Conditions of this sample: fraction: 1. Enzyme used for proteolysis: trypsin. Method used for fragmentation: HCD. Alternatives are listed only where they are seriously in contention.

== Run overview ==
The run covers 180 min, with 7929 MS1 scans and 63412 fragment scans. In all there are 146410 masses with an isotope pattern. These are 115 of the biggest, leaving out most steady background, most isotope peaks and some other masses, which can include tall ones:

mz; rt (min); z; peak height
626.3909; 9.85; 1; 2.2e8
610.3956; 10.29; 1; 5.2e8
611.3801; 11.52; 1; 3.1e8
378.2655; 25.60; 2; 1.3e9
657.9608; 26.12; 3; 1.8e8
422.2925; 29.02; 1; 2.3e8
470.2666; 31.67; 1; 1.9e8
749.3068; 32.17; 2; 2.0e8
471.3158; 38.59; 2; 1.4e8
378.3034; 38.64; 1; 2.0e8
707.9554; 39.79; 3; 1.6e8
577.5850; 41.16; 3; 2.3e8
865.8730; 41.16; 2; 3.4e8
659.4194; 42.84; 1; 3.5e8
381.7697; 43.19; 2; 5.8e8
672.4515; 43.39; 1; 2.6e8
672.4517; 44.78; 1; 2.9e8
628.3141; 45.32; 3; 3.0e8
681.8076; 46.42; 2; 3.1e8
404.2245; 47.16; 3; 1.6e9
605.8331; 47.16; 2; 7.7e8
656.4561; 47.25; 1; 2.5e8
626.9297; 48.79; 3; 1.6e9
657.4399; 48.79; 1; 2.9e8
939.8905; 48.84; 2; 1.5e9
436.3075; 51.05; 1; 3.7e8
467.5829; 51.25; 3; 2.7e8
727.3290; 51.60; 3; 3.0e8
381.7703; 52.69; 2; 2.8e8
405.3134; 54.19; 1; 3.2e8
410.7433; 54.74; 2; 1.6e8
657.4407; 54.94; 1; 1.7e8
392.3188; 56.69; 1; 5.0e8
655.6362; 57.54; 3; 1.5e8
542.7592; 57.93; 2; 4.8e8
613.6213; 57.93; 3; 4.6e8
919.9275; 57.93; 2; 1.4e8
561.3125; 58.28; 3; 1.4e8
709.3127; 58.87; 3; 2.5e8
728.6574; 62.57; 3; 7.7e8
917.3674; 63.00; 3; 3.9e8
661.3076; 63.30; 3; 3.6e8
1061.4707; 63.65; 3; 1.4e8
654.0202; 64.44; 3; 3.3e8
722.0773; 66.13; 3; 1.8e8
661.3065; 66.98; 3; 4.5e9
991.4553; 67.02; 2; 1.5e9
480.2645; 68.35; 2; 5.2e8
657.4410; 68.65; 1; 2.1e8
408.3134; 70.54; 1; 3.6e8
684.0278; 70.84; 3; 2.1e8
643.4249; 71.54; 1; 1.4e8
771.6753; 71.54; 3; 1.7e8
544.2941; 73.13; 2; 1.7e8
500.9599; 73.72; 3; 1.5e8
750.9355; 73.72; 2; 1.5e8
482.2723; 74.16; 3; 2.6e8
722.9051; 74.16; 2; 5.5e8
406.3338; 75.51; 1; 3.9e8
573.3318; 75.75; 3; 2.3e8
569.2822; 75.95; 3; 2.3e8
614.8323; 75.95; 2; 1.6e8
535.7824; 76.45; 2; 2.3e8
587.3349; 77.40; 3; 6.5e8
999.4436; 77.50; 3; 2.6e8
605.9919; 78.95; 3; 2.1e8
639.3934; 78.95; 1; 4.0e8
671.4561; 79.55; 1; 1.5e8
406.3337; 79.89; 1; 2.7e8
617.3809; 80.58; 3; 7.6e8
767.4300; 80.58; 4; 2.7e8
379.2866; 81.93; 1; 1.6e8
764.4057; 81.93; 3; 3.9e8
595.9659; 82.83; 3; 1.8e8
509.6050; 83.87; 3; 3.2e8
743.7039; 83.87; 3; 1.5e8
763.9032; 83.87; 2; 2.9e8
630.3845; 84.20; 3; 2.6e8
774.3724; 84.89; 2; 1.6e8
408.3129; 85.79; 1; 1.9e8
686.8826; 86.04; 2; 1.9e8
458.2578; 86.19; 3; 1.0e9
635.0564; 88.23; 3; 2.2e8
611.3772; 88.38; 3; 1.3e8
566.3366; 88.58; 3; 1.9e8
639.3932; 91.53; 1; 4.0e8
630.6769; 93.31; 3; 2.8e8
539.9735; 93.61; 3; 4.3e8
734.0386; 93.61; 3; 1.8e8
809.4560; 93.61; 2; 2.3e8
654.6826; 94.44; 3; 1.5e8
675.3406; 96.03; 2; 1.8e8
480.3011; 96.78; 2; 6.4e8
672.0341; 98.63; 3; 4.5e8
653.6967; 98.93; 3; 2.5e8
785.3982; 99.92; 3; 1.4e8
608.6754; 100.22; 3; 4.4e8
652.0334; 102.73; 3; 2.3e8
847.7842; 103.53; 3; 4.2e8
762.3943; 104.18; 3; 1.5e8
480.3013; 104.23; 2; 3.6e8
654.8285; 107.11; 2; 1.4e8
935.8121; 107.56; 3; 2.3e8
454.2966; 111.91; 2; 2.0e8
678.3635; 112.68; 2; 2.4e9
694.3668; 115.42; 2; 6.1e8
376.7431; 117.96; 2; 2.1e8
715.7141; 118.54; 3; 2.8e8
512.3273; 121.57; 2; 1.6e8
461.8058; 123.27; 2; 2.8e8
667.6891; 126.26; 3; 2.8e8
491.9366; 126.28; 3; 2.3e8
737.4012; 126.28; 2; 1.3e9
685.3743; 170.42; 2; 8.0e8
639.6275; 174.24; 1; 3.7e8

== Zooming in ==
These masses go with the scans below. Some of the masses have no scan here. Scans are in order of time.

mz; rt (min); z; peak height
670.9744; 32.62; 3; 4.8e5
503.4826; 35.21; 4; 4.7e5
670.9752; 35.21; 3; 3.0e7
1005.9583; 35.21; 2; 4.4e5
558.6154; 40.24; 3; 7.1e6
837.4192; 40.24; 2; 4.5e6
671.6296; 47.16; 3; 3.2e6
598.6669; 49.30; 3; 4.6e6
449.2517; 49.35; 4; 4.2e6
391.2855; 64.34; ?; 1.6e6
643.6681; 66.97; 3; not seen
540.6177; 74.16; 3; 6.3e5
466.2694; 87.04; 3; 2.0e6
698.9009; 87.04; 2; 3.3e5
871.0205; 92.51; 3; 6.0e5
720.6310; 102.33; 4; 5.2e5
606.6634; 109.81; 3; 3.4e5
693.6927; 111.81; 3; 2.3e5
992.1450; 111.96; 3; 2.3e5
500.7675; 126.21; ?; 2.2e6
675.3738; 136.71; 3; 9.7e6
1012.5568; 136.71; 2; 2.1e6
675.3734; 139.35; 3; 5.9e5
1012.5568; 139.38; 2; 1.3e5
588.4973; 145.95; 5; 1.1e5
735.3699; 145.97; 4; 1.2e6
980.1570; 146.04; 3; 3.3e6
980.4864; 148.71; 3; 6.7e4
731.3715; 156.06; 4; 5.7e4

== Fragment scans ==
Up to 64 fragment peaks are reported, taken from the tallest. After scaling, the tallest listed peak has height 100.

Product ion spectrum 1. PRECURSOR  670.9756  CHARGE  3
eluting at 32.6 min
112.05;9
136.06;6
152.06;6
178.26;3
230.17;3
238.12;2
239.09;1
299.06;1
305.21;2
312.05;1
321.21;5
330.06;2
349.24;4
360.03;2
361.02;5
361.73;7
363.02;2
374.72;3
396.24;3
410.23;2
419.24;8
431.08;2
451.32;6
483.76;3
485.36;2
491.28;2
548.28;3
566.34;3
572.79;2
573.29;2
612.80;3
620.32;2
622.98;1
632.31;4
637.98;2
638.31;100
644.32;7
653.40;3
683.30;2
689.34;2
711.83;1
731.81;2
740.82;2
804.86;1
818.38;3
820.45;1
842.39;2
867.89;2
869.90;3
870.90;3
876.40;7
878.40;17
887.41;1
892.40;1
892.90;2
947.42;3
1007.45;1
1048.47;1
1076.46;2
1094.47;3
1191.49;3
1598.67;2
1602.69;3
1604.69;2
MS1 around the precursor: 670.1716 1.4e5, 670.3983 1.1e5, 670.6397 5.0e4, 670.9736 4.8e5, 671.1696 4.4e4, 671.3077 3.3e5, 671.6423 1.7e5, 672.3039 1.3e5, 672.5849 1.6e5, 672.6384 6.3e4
Likeliest peptide: (tmtpro)-GEES(ph)EEEDRDK(tmtpro)
ID confidence: 99%
Alternative assignments: none
Peak annotations: 638.31 (precursor-H3PO4(3+)), 419.24 (y4(2+)), 361.73 (y3(2+)), 451.32 (y1), 548.28 (y6(2+)), 483.76 (y5(2+)), 1191.49 (b8-H3PO4), 566.34 (y2), 818.38 (b5-H3PO4), 612.80 (y7(2+)), 947.42 (b6-H3PO4), 1076.46 (b7-H3PO4), 410.23 (y4-H2O(2+)), 620.32 (b3), 689.34 (b4-H3PO4), 305.21 (cleaved tag), 731.81 (b10-H3PO4(2+)), 491.28 (b2), 711.83 (y9-H3PO4(2+)), 820.45 (y4-NH3)

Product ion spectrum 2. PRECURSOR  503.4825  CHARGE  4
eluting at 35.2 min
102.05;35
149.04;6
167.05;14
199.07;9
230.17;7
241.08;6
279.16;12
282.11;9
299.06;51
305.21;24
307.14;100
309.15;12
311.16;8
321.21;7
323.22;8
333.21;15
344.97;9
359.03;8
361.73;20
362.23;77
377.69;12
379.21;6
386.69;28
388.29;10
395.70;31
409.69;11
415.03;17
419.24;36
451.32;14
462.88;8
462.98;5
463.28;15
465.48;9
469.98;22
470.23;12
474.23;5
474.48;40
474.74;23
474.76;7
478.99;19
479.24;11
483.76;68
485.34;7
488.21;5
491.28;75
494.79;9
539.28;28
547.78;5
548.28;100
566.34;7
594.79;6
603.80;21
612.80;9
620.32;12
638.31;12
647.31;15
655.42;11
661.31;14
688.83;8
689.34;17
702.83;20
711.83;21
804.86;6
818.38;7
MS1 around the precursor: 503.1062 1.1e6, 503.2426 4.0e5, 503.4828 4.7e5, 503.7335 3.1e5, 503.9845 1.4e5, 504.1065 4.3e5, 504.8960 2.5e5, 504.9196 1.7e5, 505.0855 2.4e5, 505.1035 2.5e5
Same neutral mass as scan 1, at another charge, but 3 min later. Shared peaks include that scan's b3, y1, y2, y3(2+), y4(2+), y5(2+), y6(2+) and y7(2+).
Likeliest peptide: (tmtpro)-GEES(ph)EEEDRDK(tmtpro)
ID confidence: 99%
Alternative assignments: none
Peak annotations: 548.28 (y6(2+)), 362.23 (b1), 491.28 (b2), 483.76 (y5(2+)), 419.24 (y4(2+)), 102.05 (imm. E), 539.28 (y6-H2O(2+)), 305.21 (cleaved tag), 603.80 (y7-H2O(2+)), 711.83 (y9-H3PO4(2+)), 361.73 (y3(2+)), 478.99 (precursor-H3PO4(4+)), 689.34 (b4-H3PO4), 647.31 (y8-H3PO4(2+)), 463.28 (a2), 451.32 (y1), 620.32 (b3), 479.24 (precursor-H3PO4(4+) isotope), 612.80 (y7(2+)), 474.76 (y5-H2O(2+)), 566.34 (y2), 818.38 (b5-H3PO4)

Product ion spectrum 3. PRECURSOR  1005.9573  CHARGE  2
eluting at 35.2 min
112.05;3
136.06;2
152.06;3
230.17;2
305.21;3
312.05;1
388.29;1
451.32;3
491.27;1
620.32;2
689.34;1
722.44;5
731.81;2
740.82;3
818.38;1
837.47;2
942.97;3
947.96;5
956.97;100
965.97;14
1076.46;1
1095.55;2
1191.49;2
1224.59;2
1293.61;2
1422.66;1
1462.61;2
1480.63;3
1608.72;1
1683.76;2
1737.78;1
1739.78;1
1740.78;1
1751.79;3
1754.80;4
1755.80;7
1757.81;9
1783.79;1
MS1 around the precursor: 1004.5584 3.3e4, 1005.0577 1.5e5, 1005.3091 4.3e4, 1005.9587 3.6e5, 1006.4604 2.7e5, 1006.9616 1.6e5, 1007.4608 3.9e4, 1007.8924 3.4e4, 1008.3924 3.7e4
The same neutral mass as scan 2, at another charge and at about the same time. Shared peaks include that scan's b2, b3 and y1.
Likeliest peptide: (tmtpro)-GEES(ph)EEEDRDK(tmtpro)
ID confidence: 99%
Alternative assignments: none
Peak annotations: 956.97 (precursor-H3PO4(2+)), 722.44 (y3), 451.32 (y1), 305.21 (cleaved tag), 837.47 (y4), 620.32 (b3), 1293.61 (y8-H3PO4), 1191.49 (b8-H3PO4), 1224.59 (y7), 1462.61 (b10-H3PO4), 1095.55 (y6), 731.81 (b10-H3PO4(2+)), 689.34 (b4-H3PO4), 491.27 (b2), 818.38 (b5-H3PO4), 1422.66 (y9-H3PO4), 1076.46 (b7-H3PO4)

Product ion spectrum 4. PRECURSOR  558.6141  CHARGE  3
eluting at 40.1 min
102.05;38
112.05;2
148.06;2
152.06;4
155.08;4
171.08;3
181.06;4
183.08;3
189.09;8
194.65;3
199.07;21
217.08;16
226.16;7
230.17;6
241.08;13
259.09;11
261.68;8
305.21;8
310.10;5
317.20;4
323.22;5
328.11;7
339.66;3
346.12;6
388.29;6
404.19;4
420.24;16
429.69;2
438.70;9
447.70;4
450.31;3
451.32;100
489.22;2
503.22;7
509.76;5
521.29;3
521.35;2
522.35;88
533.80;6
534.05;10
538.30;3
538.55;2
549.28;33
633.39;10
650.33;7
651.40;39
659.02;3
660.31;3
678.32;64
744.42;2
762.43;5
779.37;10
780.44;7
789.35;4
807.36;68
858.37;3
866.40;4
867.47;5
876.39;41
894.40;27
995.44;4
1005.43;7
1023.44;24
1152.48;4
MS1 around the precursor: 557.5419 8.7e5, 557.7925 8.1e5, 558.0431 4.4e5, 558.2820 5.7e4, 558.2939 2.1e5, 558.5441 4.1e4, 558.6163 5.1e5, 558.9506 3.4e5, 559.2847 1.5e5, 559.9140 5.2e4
Likeliest peptide: (tmtpro)-DEEESEEAK(tmtpro)
ID confidence: 99%
Alternative assignments: none
Peak annotations: 451.32 (y1), 522.35 (y2), 807.36 (b4), 678.32 (b3), 876.39 (b5-H2O), 651.40 (y3), 102.05 (imm. E), 549.28 (b2), 894.40 (b5), 1023.44 (b6), 199.07 (int ES-H2O), 217.08 (int ES), 420.24 (b1), 241.08 (int EE-H2O), 259.09 (int EE), 779.37 (a4), 633.39 (y3-H2O), 261.68 (y2(2+)), 305.21 (cleaved tag), 189.09 (int ES-CO), 1005.43 (b6-H2O), 328.11 (int EES-H2O), 226.16 (y1(2+)), 650.33 (a3), 780.44 (y4), 346.12 (int EES), 867.47 (y5), 762.43 (y4-H2O), 789.35 (b4-H2O), 866.40 (a5), 995.44 (a6), 1152.48 (b7), 317.20 (y3-H2O(2+)), 660.31 (b3-H2O), 521.29 (a2)

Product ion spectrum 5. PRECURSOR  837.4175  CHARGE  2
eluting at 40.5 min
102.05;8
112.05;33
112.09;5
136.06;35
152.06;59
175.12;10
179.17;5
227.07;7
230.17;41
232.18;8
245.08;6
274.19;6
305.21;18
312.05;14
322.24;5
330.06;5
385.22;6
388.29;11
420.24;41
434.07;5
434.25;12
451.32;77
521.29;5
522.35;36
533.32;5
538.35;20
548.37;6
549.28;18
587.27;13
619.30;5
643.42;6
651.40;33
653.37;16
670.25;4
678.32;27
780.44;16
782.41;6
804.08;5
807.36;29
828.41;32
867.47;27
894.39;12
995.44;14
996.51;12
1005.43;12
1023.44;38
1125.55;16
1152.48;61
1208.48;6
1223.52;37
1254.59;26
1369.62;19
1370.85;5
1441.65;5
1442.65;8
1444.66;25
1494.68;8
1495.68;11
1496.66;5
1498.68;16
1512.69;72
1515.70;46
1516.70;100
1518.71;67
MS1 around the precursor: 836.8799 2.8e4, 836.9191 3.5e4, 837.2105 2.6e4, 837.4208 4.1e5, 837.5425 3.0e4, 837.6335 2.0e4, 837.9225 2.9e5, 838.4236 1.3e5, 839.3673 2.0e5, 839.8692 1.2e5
The same neutral mass as scan 4, at another charge and at about the same time. The peaks in common include scan 4's b5, b6, b7, y1, y2, y3, y4 and y5.
Likeliest peptide: (tmtpro)-DEEESEEAK(tmtpro)
ID confidence: 99%
Alternative assignments: none
Peak annotations: 451.32 (y1), 1152.48 (b7), 420.24 (b1), 1023.44 (b6), 1223.52 (b8), 522.35 (y2), 651.40 (y3), 828.41 (precursor-H2O(2+)), 807.36 (b4), 678.32 (b3), 867.47 (y5), 1254.59 (y8), 305.21 (cleaved tag), 549.28 (b2), 780.44 (y4), 1125.55 (y7), 995.44 (a6), 1005.43 (b6-H2O), 996.51 (y6), 894.39 (b5), 102.05 (imm. E), 521.29 (a2)

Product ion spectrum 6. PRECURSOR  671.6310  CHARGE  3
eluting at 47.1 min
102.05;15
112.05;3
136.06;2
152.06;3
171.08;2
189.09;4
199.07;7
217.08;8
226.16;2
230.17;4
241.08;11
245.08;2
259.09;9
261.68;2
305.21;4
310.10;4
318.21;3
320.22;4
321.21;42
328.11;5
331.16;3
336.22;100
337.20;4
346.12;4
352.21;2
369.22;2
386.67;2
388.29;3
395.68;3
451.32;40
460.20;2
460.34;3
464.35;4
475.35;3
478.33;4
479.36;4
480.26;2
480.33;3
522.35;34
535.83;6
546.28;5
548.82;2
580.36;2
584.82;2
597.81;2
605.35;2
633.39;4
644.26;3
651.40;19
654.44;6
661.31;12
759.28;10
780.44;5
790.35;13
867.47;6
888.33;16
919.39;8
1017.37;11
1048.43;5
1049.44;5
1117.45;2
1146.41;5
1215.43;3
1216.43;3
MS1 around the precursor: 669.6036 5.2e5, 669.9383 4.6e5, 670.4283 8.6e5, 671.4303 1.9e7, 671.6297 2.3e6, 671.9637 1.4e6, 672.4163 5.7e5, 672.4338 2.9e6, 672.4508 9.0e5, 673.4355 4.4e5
Compared with scan 4, the neutral mass is about 339.05 Da heavier. The peaks in common include that scan's y1, y1(2+), y2, y2(2+), y3, y4 and y5. Moved by the same mass: that scan's b1 to 759.28 (b4 here), b2 to 888.33 (b5 here), b3 to 1017.37 (b6 here), b4 to 1146.41 (b7 here).
Likeliest peptide: (tmtpro)-GS(ph)DDEEESEEAK(tmtpro)
ID confidence: 99%
Alternative assignments: none
Peak annotations: 451.32 (y1), 522.35 (y2), 651.40 (y3), 888.33 (b5), 102.05 (imm. E), 790.35 (b5-H3PO4), 661.31 (b4-H3PO4), 1017.37 (b6), 759.28 (b4), 919.39 (b6-H3PO4), 867.47 (y5), 546.28 (b3-H3PO4), 1146.41 (b7), 1049.44 (b7-H3PO4 isotope), 1048.43 (b7-H3PO4), 780.44 (y4), 328.11 (int EES-H2O), 633.39 (y3-H2O), 305.21 (cleaved tag), 346.12 (int EES), 1216.43 (b8-H2O isotope), 1215.43 (b8-H2O), 644.26 (b3), 226.16 (y1(2+)), 261.68 (y2(2+))

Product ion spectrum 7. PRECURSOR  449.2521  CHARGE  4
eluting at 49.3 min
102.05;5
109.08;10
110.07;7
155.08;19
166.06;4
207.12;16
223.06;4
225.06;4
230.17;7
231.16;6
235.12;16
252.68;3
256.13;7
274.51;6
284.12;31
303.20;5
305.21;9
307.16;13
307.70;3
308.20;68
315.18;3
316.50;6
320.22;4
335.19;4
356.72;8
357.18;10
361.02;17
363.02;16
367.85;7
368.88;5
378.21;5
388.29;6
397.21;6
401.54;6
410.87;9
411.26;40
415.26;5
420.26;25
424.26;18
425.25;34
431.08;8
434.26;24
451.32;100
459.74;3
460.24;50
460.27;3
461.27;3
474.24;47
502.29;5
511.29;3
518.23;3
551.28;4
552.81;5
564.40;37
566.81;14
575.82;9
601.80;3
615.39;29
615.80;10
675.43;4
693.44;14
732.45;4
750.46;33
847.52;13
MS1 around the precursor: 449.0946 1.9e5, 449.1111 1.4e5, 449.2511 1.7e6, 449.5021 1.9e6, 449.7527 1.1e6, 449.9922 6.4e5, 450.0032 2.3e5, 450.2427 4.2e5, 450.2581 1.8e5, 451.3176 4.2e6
Likeliest peptide: (tmtpro)-RAT(ph)PHPGELK(tmtpro)
ID confidence: 98%
Alternative assignments: none
Peak annotations: 451.32 (y1), 308.20 (b3-H3PO4(2+)), 474.24 (b5(2+)), 564.40 (y2), 425.25 (b5-H3PO4(2+)), 750.46 (y4), 284.12 (int PGE), 615.39 (b3-H3PO4), 155.08 (int PG), 424.26 (y5(2+)), 235.12 (int PH), 207.12 (int PH-CO), 566.81 (b8-H3PO4(2+)), 693.44 (y3), 847.52 (y5), 615.80 (b8(2+)), 357.18 (b3(2+)), 305.21 (cleaved tag), 410.87 (b8(3+)), 356.72 (b4-H3PO4(2+)), 367.85 (b7(3+)), 110.07 (imm. H), 231.16 (b1(2+)), 316.50 (b5(3+)), 397.21 (int PGEL), 102.05 (imm. E), 415.26 (y5-H2O(2+)), 502.29 (b7-H3PO4(2+)), 675.43 (y3-H2O), 551.28 (b7(2+)), 732.45 (y4-H2O), 518.23 (int PHPGE)

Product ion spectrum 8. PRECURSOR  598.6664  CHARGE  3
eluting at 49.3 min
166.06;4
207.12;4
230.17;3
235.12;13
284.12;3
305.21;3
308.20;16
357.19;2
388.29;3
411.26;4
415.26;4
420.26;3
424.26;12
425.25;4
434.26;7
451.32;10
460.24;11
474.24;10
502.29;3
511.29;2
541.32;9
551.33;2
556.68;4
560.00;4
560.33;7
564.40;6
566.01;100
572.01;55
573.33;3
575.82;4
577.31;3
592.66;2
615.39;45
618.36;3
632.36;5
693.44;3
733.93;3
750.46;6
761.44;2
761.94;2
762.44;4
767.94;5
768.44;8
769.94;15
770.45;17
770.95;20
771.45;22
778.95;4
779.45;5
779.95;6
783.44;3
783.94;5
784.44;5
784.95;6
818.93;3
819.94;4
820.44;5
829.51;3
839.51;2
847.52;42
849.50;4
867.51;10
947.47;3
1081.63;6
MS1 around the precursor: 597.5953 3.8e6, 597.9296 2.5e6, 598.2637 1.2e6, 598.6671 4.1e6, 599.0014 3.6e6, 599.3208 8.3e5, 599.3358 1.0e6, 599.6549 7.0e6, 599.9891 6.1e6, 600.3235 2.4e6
Same neutral mass as scan 7, in a different charge state and at about the same time. Shared peaks include scan 7's b3(2+), b5(2+), y1, y2, y3, y4, y5 and y5(2+).
Likeliest peptide: (tmtpro)-RAT(ph)PHPGELK(tmtpro)
ID confidence: 98%
Alternative assignments: none
Peak annotations: 566.01 (precursor-H3PO4(3+)), 615.39 (b3-H3PO4), 847.52 (y5), 308.20 (b3-H3PO4(2+)), 235.12 (int PH), 424.26 (y5(2+)), 451.32 (y1), 474.24 (b5(2+)), 541.32 (y7(2+)), 564.40 (y2), 1081.63 (y7), 750.46 (y4), 425.25 (b5-H3PO4(2+)), 849.50 (b5-H3PO4), 415.26 (y5-H2O(2+)), 207.12 (int PH-CO), 305.21 (cleaved tag), 284.12 (int PGE), 693.44 (y3), 829.51 (y5-H2O), 502.29 (b7-H3PO4(2+)), 618.36 (y9-H3PO4(2+)), 947.47 (b5), 357.19 (b3(2+)), 592.66 (precursor-H2O(3+))

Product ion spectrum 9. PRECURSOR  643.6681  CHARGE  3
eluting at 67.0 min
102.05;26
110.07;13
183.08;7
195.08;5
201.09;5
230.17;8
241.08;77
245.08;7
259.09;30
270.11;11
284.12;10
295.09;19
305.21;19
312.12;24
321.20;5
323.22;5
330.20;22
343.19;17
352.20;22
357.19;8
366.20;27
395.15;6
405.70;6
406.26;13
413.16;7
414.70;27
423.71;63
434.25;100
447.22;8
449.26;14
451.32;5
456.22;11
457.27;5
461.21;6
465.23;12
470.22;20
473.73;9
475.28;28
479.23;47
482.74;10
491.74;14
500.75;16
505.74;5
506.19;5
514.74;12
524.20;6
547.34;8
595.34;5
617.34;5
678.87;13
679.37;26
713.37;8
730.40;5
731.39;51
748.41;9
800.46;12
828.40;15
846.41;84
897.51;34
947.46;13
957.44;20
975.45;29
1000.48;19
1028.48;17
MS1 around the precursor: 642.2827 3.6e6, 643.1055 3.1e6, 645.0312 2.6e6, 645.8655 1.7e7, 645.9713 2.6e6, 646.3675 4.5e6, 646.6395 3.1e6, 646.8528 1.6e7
Likeliest peptide: no confident match

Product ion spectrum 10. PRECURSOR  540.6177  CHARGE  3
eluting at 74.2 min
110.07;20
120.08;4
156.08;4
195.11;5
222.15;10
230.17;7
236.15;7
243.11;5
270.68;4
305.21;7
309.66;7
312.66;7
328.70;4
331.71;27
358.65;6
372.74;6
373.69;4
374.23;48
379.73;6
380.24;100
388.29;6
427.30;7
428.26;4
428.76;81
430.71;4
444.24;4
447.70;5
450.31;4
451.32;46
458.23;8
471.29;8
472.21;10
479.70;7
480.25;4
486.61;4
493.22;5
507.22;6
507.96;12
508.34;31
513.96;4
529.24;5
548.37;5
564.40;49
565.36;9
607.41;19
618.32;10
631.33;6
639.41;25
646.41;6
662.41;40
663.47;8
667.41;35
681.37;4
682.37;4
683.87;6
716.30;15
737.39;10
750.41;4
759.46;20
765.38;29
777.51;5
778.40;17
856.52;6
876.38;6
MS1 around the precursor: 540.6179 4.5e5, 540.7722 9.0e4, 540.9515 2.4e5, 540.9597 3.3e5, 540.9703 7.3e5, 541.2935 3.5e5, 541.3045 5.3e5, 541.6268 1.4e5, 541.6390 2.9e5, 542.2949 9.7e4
Likeliest peptide: (tmtpro)-S(ph)GEAFHVGK(tmtpro)
ID confidence: 99%
Alternative assignments: none
Peak annotations: 451.32 (y1), 508.34 (y2), 110.07 (imm. H), 607.41 (y3), 778.40 (b5-H3PO4), 507.96 (precursor-H3PO4(3+)), 472.21 (b1), 458.23 (b6-H3PO4(2+)), 305.21 (cleaved tag), 631.33 (b4-H3PO4), 507.22 (b6(2+)), 372.74 (y4(2+)), 876.38 (b5), 529.24 (b2), 120.08 (imm. F)

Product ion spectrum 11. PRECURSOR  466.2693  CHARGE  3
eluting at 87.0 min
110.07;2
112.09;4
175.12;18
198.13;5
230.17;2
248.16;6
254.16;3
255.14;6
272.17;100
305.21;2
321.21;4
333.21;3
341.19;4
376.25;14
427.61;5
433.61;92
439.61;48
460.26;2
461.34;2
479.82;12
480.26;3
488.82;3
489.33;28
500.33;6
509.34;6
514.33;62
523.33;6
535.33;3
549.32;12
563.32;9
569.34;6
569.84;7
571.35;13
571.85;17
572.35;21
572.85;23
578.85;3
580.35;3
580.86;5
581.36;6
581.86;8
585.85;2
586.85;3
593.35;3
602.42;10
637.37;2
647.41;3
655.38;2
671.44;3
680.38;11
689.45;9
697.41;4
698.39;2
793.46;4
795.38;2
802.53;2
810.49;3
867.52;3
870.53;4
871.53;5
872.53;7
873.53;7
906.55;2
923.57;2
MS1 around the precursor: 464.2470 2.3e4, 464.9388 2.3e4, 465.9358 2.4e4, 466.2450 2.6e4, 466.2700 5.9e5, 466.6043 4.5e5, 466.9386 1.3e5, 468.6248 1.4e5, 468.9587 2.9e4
Likeliest peptide: (tmtpro)-ALLSLRS(ph)PR
ID confidence: 99%
Alternative assignments: none
Peak annotations: 272.17 (y2), 433.61 (precursor-H3PO4(3+)), 514.33 (b7-H3PO4(2+)), 489.33 (b2), 175.12 (y1), 376.25 (b1), 479.82 (b6(2+)), 602.42 (b3), 689.45 (b4), 563.32 (b7(2+)), 255.14 (y2-NH3), 697.41 (y6-H3PO4), 112.09 (imm. R-NH3), 341.19 (y3-H3PO4), 254.16 (y2-H2O), 671.44 (b4-H2O), 810.49 (y7-H3PO4), 305.21 (cleaved tag), 795.38 (y6), 802.53 (b5), 923.57 (y8-H3PO4), 460.26 (precursor-H2O(3+)), 461.34 (a2)

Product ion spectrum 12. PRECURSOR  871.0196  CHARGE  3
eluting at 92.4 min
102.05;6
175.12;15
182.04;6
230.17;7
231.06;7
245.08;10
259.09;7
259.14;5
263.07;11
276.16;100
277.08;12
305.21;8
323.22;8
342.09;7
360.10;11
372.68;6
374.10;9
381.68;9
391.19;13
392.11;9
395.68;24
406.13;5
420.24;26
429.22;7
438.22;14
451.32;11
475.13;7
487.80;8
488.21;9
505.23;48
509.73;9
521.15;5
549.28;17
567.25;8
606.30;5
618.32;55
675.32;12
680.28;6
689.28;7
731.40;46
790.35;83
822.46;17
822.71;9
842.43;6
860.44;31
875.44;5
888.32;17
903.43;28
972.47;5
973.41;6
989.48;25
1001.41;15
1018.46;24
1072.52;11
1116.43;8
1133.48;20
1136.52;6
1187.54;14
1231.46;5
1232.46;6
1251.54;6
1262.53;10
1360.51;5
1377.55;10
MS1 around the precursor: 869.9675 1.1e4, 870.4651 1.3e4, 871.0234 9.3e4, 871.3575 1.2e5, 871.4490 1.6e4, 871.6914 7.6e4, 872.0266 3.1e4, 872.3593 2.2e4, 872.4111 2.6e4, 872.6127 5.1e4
Likeliest peptide: (tmtpro)-DEGS(ph)DIDDEDM(ox)EELLNDTR
ID confidence: 99%
Alternative assignments: none
Peak annotations: 276.16 (y2), 790.35 (b5-H3PO4), 618.32 (y5), 505.23 (y4), 731.40 (y6), 860.44 (y7), 903.43 (b6-H3PO4), 420.24 (b1), 989.48 (y8), 1018.46 (b7-H3PO4), 1133.48 (b8-H3PO4), 888.32 (b5), 549.28 (b2), 1001.41 (b6), 175.12 (y1), 1187.54 (y10-CH4SO), 391.19 (y3), 675.32 (b4-H3PO4), 277.08 (int M(ox)E), 263.07 (int DM(ox)), 1072.52 (y9-CH4SO), 360.10 (int DDE), 1262.53 (b9-H3PO4), 245.08 (int DE), 1377.55 (b10-H3PO4), 392.11 (int EDM(ox)), 374.10 (int EDM(ox)-H2O), 488.21 (y4-NH3), 1116.43 (b7), 305.21 (cleaved tag), 475.13 (int DDED), 342.09 (int DDE-H2O), 231.06 (int DD), 259.09 (int EE), 1251.54 (y10), 1136.52 (y9), 102.05 (imm. E), 973.41 (a6), 842.43 (y7-H2O), 1232.46 (b8 isotope), 1231.46 (b8), 406.13 (int M(ox)EE), 259.14 (y2-NH3), 1360.51 (b9), 606.30 (b3), 521.15 (int EDM(ox)E)

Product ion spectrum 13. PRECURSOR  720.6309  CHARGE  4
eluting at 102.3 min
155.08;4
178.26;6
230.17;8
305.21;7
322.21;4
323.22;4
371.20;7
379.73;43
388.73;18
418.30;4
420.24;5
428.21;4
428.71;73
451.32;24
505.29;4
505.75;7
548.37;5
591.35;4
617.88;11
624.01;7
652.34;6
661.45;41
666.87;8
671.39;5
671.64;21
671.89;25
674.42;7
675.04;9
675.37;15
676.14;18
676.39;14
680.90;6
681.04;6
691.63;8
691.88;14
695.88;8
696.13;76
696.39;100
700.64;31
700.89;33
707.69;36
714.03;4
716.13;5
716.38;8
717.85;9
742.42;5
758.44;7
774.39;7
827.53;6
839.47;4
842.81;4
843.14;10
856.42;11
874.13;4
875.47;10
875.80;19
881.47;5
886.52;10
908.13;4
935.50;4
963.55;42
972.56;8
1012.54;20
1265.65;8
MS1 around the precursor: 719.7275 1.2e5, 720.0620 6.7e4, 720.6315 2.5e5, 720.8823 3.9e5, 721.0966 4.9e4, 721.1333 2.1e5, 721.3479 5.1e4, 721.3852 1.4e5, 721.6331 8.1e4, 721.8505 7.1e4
Likeliest peptide: (tmtpro)-LRS(ph)DPGPPTEIPGPRPS(ph)PLK(tmtpro)
ID confidence: 98%
Alternative assignments: none
Peak annotations: 696.39 (precursor-H3PO4(4+) isotope), 696.13 (precursor-H3PO4(4+)), 428.71 (b4(2+)), 379.73 (b4-H3PO4(2+)), 963.55 (y16-H3PO4(2+)), 661.45 (y3), 451.32 (y1), 1012.54 (y16(2+)), 675.37 (y16(3+)), 856.42 (b4), 617.88 (y9-H3PO4(2+)), 886.52 (y14-H3PO4(2+)), 717.85 (b10(2+)), 666.87 (y9(2+)), 716.38 (precursor-NH3(4+)), 624.01 (y14(3+)), 758.44 (b4-H3PO4), 505.75 (b6(2+)), 774.39 (b11(2+)), 674.42 (y10-H3PO4(2+)), 371.20 (b3(2+)), 305.21 (cleaved tag), 827.53 (y5-H3PO4), 652.34 (b15(3+)), 716.13 (precursor-H2O(4+)), 418.30 (b1), 155.08 (int PG), 505.29 (b7-H3PO4(2+)), 935.50 (y14(2+)), 322.21 (b3-H3PO4(2+))

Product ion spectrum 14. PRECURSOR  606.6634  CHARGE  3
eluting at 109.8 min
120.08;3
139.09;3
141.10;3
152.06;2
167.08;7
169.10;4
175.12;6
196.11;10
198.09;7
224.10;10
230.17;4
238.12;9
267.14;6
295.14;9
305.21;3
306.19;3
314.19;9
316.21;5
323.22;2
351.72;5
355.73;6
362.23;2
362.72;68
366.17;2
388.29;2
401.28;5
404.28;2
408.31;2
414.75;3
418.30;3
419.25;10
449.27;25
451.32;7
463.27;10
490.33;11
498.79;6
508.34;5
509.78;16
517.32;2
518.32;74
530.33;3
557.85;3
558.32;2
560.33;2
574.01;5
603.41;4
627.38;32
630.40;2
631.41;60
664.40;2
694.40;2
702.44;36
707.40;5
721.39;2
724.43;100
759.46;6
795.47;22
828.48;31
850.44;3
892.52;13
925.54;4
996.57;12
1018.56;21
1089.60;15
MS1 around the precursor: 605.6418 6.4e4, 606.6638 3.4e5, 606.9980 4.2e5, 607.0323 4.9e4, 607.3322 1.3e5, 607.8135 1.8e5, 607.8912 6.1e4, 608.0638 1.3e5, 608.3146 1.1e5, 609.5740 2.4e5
Likeliest peptide: (tmtpro)-GGVIAGS(ph)PAPPELIR
ID confidence: 99%
Alternative assignments: none
Peak annotations: 724.43 (y6), 518.32 (b3), 362.72 (y6(2+)), 631.41 (b4), 702.44 (b5), 627.38 (y5), 828.48 (b7-H3PO4), 795.47 (y7), 1018.56 (y10-H3PO4), 509.78 (y10-H3PO4(2+)), 1089.60 (y11-H3PO4), 892.52 (y8), 996.57 (b9-H3PO4), 490.33 (a3), 419.25 (b2), 314.19 (y5(2+)), 175.12 (y1), 759.46 (b6), 401.28 (y3), 707.40 (y6-NH3), 574.01 (precursor-H3PO4(3+)), 925.54 (b8-H3PO4), 169.10 (int PA), 603.41 (a4), 305.21 (cleaved tag), 530.33 (y4), 141.10 (int PA-CO), 362.23 (b1)

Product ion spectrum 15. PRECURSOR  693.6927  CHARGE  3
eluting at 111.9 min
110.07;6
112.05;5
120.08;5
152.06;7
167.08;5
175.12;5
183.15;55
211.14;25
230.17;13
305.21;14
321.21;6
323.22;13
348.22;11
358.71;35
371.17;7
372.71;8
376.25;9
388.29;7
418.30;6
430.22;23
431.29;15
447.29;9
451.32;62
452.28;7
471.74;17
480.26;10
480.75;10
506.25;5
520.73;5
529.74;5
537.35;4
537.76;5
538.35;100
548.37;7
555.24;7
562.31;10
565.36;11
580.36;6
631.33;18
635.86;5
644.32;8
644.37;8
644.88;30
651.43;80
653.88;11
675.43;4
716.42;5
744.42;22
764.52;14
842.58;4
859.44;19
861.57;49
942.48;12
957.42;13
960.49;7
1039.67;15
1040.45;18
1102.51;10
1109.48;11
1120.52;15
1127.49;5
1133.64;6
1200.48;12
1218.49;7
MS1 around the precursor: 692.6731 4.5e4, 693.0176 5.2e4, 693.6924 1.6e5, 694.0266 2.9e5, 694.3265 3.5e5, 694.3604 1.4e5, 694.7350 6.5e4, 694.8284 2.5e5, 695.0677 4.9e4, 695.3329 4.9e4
Likeliest peptide: (tmtpro)-AADS(ph)LDTC(cam)PILSK(tmtpro)
ID confidence: 99%
Alternative assignments: none
Peak annotations: 538.35 (y2), 651.43 (y3), 451.32 (y1), 183.15 (int PI-CO), 861.57 (y5), 211.14 (int PI), 744.42 (b5-H3PO4), 859.44 (b6-H3PO4), 1040.45 (b7-H2O), 631.33 (b4-H3PO4), 1120.52 (b8-H3PO4), 431.29 (y5(2+)), 764.52 (y4), 305.21 (cleaved tag), 957.42 (b6), 1200.48 (b8-H2O), 562.31 (b3), 376.25 (b1), 447.29 (b2), 1218.49 (b8), 371.17 (int C(cam)PI), 960.49 (b7-H3PO4)

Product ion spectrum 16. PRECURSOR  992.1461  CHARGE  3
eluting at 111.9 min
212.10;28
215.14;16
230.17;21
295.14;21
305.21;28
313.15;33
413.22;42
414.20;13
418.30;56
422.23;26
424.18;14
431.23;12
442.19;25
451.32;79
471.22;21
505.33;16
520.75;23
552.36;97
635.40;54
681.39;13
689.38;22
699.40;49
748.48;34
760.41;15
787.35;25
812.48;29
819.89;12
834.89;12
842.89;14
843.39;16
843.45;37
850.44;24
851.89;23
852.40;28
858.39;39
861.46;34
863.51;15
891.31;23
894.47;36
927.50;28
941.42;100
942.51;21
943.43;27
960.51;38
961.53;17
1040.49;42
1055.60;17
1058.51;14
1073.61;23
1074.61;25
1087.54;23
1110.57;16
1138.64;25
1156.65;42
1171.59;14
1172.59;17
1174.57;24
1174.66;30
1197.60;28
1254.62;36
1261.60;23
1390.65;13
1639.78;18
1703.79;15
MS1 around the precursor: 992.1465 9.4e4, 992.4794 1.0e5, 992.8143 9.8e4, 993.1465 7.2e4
Likeliest peptide: (tmtpro)-LSS(ph)DATVLTPNTESSC(cam)DLM(ox)TK(tmtpro)
ID confidence: 95%
Alternative assignments: none
Peak annotations: 941.42 (b6-H2O), 552.36 (y2), 451.32 (y1), 418.30 (b1), 635.40 (y3-CH4SO), 699.40 (y3), 1040.49 (b7-H2O), 858.39 (b5), 1254.62 (b9-H2O), 861.46 (b6-H3PO4), 748.48 (y4-CH4SO), 313.15 (int TPN), 1174.66 (b9-H3PO4), 812.48 (y4), 305.21 (cleaved tag), 1197.60 (y8-CH4SO), 927.50 (y5), 852.40 (y12(2+) isotope), 212.10 (int PN), 787.35 (b4), 442.19 (int PNTE), 1074.61 (b8-H3PO4 isotope), 1174.57 (y7), 1073.61 (b8-H3PO4), 1087.54 (y6), 1261.60 (y8), 851.89 (y12(2+)), 689.38 (b4-H3PO4), 295.14 (int TPN-H2O), 1172.59 (b8 isotope), 505.33 (b2), 843.39 (y12-NH3(2+)), 1110.57 (y7-CH4SO), 215.14 (int LT), 760.41 (b5-H3PO4), 863.51 (y5-CH4SO), 1058.51 (b7), 1171.59 (b8), 842.89 (y12-H2O(2+)), 1390.65 (y9), 414.20 (int TPNT), 681.39 (y3-H2O), 819.89 (y12-CH4SO(2+))

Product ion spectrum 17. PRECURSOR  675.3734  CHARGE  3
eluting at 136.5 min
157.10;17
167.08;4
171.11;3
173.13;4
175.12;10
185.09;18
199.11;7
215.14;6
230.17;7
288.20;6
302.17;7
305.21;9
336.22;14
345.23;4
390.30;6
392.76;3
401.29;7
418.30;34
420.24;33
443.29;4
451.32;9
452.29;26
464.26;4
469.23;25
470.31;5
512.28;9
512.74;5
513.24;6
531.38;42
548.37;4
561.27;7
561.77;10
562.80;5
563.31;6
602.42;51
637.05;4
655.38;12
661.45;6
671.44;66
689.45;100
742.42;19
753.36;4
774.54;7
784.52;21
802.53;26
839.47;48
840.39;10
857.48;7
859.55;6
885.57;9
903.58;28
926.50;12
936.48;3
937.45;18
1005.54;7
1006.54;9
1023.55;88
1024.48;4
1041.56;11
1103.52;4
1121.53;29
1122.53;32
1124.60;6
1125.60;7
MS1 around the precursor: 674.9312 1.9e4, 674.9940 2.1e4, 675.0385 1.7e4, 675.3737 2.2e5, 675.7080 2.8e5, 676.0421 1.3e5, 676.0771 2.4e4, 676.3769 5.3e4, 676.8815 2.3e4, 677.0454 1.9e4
Likeliest peptide: (tmtpro)-LLASITPSPSGQS(ph)IIR
ID confidence: 99%
Alternative assignments: none
Peak annotations: 689.45 (b4), 1023.55 (y10-H3PO4), 671.44 (b4-H2O), 602.42 (b3), 839.47 (y8-H3PO4), 531.38 (b2), 418.30 (b1), 420.24 (y8-H3PO4(2+)), 1122.53 (y10 isotope), 1121.53 (y10), 903.58 (b6), 802.53 (b5), 469.23 (y8(2+)), 784.52 (b5-H2O), 742.42 (y7-H3PO4), 937.45 (y8), 185.09 (int PS), 157.10 (int PS-CO), 655.38 (y6-H3PO4), 926.50 (y9-H3PO4), 175.12 (y1), 840.39 (y7), 512.28 (y10-H3PO4(2+)), 885.57 (b6-H2O), 305.21 (cleaved tag), 302.17 (int SIT), 774.54 (a5), 1125.60 (y11-H3PO4 isotope), 199.11 (int TP), 561.27 (y10(2+)), 401.29 (y3), 288.20 (y2), 563.31 (y11-H3PO4(2+) isotope), 215.14 (int IT), 661.45 (a4), 390.30 (a1), 1124.60 (y11-H3PO4), 562.80 (y11-H3PO4(2+)), 470.31 (y4-H3PO4), 512.74 (y9(2+)), 167.08 (int PS-H2O), 1024.48 (y9), 1103.52 (y10-H2O), 753.36 (y6), 171.11 (int TP-CO)

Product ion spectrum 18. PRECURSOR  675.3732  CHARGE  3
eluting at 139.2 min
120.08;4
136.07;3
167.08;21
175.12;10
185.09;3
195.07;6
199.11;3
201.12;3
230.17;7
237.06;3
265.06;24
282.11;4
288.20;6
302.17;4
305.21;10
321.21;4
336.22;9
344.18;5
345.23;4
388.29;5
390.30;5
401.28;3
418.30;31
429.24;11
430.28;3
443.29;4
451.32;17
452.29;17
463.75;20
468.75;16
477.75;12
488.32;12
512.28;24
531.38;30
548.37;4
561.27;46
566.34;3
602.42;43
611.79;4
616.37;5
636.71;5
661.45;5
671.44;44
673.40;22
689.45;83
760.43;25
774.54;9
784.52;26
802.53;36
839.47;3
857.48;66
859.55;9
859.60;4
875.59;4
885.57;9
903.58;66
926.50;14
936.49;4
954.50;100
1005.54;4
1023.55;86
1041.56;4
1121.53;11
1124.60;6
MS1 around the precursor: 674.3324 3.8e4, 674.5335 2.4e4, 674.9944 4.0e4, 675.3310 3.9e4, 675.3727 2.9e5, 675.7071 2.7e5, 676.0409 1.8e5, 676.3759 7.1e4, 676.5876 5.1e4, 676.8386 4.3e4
Same precursor as scan 17, but 3 min later. A modification may sit on another residue here, which would move the fragments between the two sites. Recurring here: scan 17's b4, b5, b6, y1, y2, y3, y10 and y10(2+).
Likeliest peptide: (tmtpro)-LLASITPS(ph)PSGQSIIR
ID confidence: 99%
Alternative assignments: none
Peak annotations: 1023.55 (y10-H3PO4), 689.45 (b4), 857.48 (y8), 903.58 (b6), 561.27 (y10(2+)), 671.44 (b4-H2O), 602.42 (b3), 802.53 (b5), 418.30 (b1), 531.38 (b2), 784.52 (b5-H2O), 760.43 (y7), 265.06 (int PS(ph)), 512.28 (y10-H3PO4(2+)), 673.40 (y6), 167.08 (int PS-H2O), 463.75 (y9-H3PO4(2+)), 926.50 (y9-H3PO4), 488.32 (y4), 429.24 (y8(2+)), 1121.53 (y10), 175.12 (y1), 305.21 (cleaved tag), 774.54 (a5), 885.57 (b6-H2O), 288.20 (y2), 1124.60 (y11-H3PO4), 390.30 (a1), 616.37 (y5), 661.45 (a4), 875.59 (a6), 611.79 (y11(2+)), 302.17 (int SIT), 199.11 (int TP), 839.47 (y8-H2O), 185.09 (int PS), 201.12 (int SI), 401.28 (y3), 237.06 (int PS(ph)-CO)

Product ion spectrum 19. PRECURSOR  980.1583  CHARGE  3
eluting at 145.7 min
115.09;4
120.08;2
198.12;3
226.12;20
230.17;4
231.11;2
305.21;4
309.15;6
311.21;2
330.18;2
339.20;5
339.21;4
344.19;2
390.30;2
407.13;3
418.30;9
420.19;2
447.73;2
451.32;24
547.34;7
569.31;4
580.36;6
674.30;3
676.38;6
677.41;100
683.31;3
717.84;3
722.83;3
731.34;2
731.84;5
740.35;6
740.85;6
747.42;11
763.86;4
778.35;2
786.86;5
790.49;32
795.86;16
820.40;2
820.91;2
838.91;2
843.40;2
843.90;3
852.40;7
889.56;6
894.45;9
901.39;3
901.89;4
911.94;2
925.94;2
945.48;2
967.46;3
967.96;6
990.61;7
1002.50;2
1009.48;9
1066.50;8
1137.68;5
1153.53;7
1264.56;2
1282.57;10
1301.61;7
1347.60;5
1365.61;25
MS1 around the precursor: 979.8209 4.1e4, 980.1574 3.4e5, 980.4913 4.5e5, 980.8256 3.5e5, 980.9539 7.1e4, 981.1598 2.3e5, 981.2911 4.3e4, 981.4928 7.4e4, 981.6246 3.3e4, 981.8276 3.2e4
Likeliest peptide: (tmtpro)-IEEAM(ox)DGSET(ph)PQLFTVLPEK(tmtpro)
ID confidence: 99%
Alternative assignments: none
Peak annotations: 677.41 (y3), 790.49 (y4), 1365.61 (b10-H3PO4), 451.32 (y1), 226.12 (int PQ), 747.42 (b4), 1282.57 (b9), 1009.48 (b6), 418.30 (b1), 894.45 (b5), 1066.50 (b7), 1153.53 (b8), 990.61 (y6), 547.34 (b2), 580.36 (y2), 676.38 (b3), 889.56 (y5), 1137.68 (y7), 339.20 (int PQL), 305.21 (cleaved tag), 339.21 (y3(2+)), 407.13 (int T(ph)PQ), 198.12 (int PQ-CO), 945.48 (b6-CH4SO), 1264.56 (b9-H2O), 390.30 (a1), 120.08 (imm. F), 1002.50 (b7-CH4SO)

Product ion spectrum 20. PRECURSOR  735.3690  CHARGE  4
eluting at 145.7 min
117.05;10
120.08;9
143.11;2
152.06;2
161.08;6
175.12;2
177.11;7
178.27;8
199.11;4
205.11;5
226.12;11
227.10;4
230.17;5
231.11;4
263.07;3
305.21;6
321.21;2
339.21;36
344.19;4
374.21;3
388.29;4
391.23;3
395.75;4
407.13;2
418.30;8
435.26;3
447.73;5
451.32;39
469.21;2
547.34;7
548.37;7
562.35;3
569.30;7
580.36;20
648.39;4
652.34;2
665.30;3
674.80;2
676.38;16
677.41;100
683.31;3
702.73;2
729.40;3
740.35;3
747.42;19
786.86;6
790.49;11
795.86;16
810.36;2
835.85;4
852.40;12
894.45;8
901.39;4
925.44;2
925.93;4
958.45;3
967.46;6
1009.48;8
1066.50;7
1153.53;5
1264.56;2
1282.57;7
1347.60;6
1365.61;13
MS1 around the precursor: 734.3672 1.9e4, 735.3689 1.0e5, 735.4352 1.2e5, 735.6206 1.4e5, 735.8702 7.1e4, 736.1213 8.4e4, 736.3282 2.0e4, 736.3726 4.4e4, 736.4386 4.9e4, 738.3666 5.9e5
Same neutral mass as scan 19, in a different charge state and at about the same time. The peaks in common include scan 19's b7, b8, b9, y1, y2, y3, y3(2+) and y4.
Likeliest peptide: (tmtpro)-IEEAM(ox)DGSET(ph)PQLFTVLPEK(tmtpro)
ID confidence: 98%
Alternative assignments: none
Peak annotations: 677.41 (y3), 451.32 (y1), 339.21 (y3(2+)), 580.36 (y2), 747.42 (b4), 676.38 (b3), 1365.61 (b10-H3PO4), 790.49 (y4), 226.12 (int PQ), 120.08 (imm. F), 1009.48 (b6), 418.30 (b1), 894.45 (b5), 1066.50 (b7), 547.34 (b2), 1282.57 (b9), 305.21 (cleaved tag), 1153.53 (b8), 227.10 (int PE), 395.75 (y4(2+)), 199.11 (int PE-CO), 648.39 (a3), 263.07 (int M(ox)D), 562.35 (y2-H2O), 729.40 (b4-H2O), 407.13 (int T(ph)PQ), 1264.56 (b9-H2O)

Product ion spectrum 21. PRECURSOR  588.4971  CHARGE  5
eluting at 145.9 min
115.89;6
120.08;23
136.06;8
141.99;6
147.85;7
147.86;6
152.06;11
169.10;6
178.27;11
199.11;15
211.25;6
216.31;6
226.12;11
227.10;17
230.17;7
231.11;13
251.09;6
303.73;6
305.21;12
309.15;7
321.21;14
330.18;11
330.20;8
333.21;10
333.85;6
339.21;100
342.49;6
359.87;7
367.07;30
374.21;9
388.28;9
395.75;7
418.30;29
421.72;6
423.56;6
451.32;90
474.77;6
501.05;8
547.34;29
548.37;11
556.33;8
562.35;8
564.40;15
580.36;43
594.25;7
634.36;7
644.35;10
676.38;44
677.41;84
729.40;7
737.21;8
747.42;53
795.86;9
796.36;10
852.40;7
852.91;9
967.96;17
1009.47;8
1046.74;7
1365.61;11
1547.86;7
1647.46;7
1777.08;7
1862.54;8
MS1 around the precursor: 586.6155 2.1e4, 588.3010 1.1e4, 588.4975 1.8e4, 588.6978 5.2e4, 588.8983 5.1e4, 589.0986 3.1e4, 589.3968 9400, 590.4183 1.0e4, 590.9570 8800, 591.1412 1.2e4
The same neutral mass as scan 20, at another charge and at about the same time. Recurring here: that scan's b3, b4, b6, y1, y2, y3, y3(2+) and y4(2+).
Likeliest peptide: (tmtpro)-IEEAM(ox)DGSET(ph)PQLFTVLPEK(tmtpro)
ID confidence: 55%
Alternative assignments: (tmtpro)-IEEAM(ox)DGS(ph)ETPQLFTVLPEK(tmtpro) - 45%
Peak annotations under the best match: 339.21 (y3(2+)), 451.32 (y1), 677.41 (y3), 747.42 (b4), 676.38 (b3), 580.36 (y2), 418.30 (b1), 547.34 (b2), 120.08 (imm. F), 227.10 (int PE), 199.11 (int PE-CO), 305.21 (cleaved tag), 1365.61 (b10-H3PO4), 226.12 (int PQ), 1009.47 (b6), 330.20 (y3-H2O(2+)), 562.35 (y2-H2O), 395.75 (y4(2+)), 729.40 (b4-H2O)

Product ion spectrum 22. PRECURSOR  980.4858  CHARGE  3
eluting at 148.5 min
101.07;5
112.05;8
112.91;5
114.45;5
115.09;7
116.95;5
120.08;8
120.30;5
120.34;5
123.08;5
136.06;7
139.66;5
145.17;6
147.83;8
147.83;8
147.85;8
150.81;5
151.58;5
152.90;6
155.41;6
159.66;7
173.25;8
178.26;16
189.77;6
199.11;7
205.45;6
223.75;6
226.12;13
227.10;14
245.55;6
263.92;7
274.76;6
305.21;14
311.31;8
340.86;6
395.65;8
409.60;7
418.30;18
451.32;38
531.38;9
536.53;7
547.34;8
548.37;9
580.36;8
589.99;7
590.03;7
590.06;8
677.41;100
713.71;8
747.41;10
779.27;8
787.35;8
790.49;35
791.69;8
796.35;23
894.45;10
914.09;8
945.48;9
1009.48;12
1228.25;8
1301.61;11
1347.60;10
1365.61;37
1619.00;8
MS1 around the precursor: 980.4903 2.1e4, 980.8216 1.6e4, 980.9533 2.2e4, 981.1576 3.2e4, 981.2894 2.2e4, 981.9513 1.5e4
Against scan 19, this peptide measures about 0.98 Da heavier. Shared peaks include that scan's b2, b4, b5, b6, y1, y2, y3 and y4.
Likeliest peptide: (tmtpro)-IEEAM(ox)DGS(ph)ETPQ(deam)LFTVLPEK(tmtpro)
ID confidence: 80%
Alternative assignments: none
Peak annotations: 677.41 (y3), 451.32 (y1), 1365.61 (b10-H3PO4), 790.49 (y4), 418.30 (b1), 227.10 (int PQ(deam)), 305.21 (cleaved tag), 1009.48 (b6), 747.41 (b4), 894.45 (b5), 945.48 (b6-CH4SO), 547.34 (b2), 580.36 (y2), 120.08 (imm. F), 199.11 (int TP)

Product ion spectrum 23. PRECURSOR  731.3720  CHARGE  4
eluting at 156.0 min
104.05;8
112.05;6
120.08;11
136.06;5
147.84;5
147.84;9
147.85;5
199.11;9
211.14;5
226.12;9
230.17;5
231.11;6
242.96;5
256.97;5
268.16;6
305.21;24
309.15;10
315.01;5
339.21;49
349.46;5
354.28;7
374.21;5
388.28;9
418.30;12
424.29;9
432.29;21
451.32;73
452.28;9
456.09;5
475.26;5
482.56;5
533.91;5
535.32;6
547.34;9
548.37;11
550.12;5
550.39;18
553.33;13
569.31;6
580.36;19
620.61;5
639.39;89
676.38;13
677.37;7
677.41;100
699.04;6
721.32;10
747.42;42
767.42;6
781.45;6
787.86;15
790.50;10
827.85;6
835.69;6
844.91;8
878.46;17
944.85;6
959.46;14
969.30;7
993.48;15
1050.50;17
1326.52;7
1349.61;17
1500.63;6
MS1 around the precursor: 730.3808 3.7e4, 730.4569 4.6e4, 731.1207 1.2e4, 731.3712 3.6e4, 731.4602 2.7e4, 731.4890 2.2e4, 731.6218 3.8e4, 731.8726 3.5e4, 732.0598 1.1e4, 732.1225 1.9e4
Against scan 20, this peptide measures about 15.99 Da lighter. Shared peaks include scan 20's b2, b3, b4, y1, y2, y3, y3(2+) and y4. Shifted by that mass: that scan's b5 to 878.46, b6 to 993.48, b7 to 1050.50.
Likeliest peptide: (tmtpro)-IEEAMDGSET(ph)PQLFTVLPEK(tmtpro)
ID confidence: 75%
Alternative assignments: (tmtpro)-IEEAMDGS(ph)ETPQLFTVLPEK(tmtpro) - 25%
Peak annotations under the best match: 677.41 (y3), 451.32 (y1), 339.21 (y3(2+)), 747.42 (b4), 305.21 (cleaved tag), 580.36 (y2), 1349.61 (b10-H3PO4), 878.46 (b5), 1050.50 (b7), 993.48 (b6), 676.38 (b3), 418.30 (b1), 120.08 (imm. F), 790.50 (y4), 547.34 (b2), 226.12 (int PQ), 104.05 (imm. M), 211.14 (int LP)

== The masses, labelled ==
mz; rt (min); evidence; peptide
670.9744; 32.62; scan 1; (tmtpro)-GEES(ph)EEEDRDK(tmtpro)
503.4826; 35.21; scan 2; (tmtpro)-GEES(ph)EEEDRDK(tmtpro)
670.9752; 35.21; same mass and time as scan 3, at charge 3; (tmtpro)-GEES(ph)EEEDRDK(tmtpro)
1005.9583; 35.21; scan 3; (tmtpro)-GEES(ph)EEEDRDK(tmtpro)
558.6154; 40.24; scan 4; (tmtpro)-DEEESEEAK(tmtpro)
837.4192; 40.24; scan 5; (tmtpro)-DEEESEEAK(tmtpro)
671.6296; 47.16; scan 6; (tmtpro)-GS(ph)DDEEESEEAK(tmtpro)
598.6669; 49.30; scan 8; (tmtpro)-RAT(ph)PHPGELK(tmtpro)
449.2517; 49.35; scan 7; (tmtpro)-RAT(ph)PHPGELK(tmtpro)
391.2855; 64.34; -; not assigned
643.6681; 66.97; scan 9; not assigned
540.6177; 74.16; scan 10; (tmtpro)-S(ph)GEAFHVGK(tmtpro)
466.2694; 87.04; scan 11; (tmtpro)-ALLSLRS(ph)PR
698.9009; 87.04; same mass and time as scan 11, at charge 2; (tmtpro)-ALLSLRS(ph)PR
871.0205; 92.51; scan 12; (tmtpro)-DEGS(ph)DIDDEDM(ox)EELLNDTR
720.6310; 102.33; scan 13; (tmtpro)-LRS(ph)DPGPPTEIPGPRPS(ph)PLK(tmtpro)
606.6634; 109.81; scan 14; (tmtpro)-GGVIAGS(ph)PAPPELIR
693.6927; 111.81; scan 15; (tmtpro)-AADS(ph)LDTC(cam)PILSK(tmtpro)
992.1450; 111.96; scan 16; (tmtpro)-LSS(ph)DATVLTPNTESSC(cam)DLM(ox)TK(tmtpro)
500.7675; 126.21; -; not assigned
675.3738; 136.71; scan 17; (tmtpro)-LLASITPSPSGQS(ph)IIR
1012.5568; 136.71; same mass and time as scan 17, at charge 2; (tmtpro)-LLASITPSPSGQS(ph)IIR
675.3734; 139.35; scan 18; (tmtpro)-LLASITPS(ph)PSGQSIIR
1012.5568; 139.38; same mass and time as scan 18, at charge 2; (tmtpro)-LLASITPS(ph)PSGQSIIR
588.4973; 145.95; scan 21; (tmtpro)-IEEAM(ox)DGSET(ph)PQLFTVLPEK(tmtpro) (site uncertain)
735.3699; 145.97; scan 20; (tmtpro)-IEEAM(ox)DGSET(ph)PQLFTVLPEK(tmtpro)
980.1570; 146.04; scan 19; (tmtpro)-IEEAM(ox)DGSET(ph)PQLFTVLPEK(tmtpro)
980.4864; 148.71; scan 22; (tmtpro)-IEEAM(ox)DGS(ph)ETPQ(deam)LFTVLPEK(tmtpro) (uncertain)
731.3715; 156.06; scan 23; (tmtpro)-IEEAMDGSET(ph)PQLFTVLPEK(tmtpro) (site uncertain)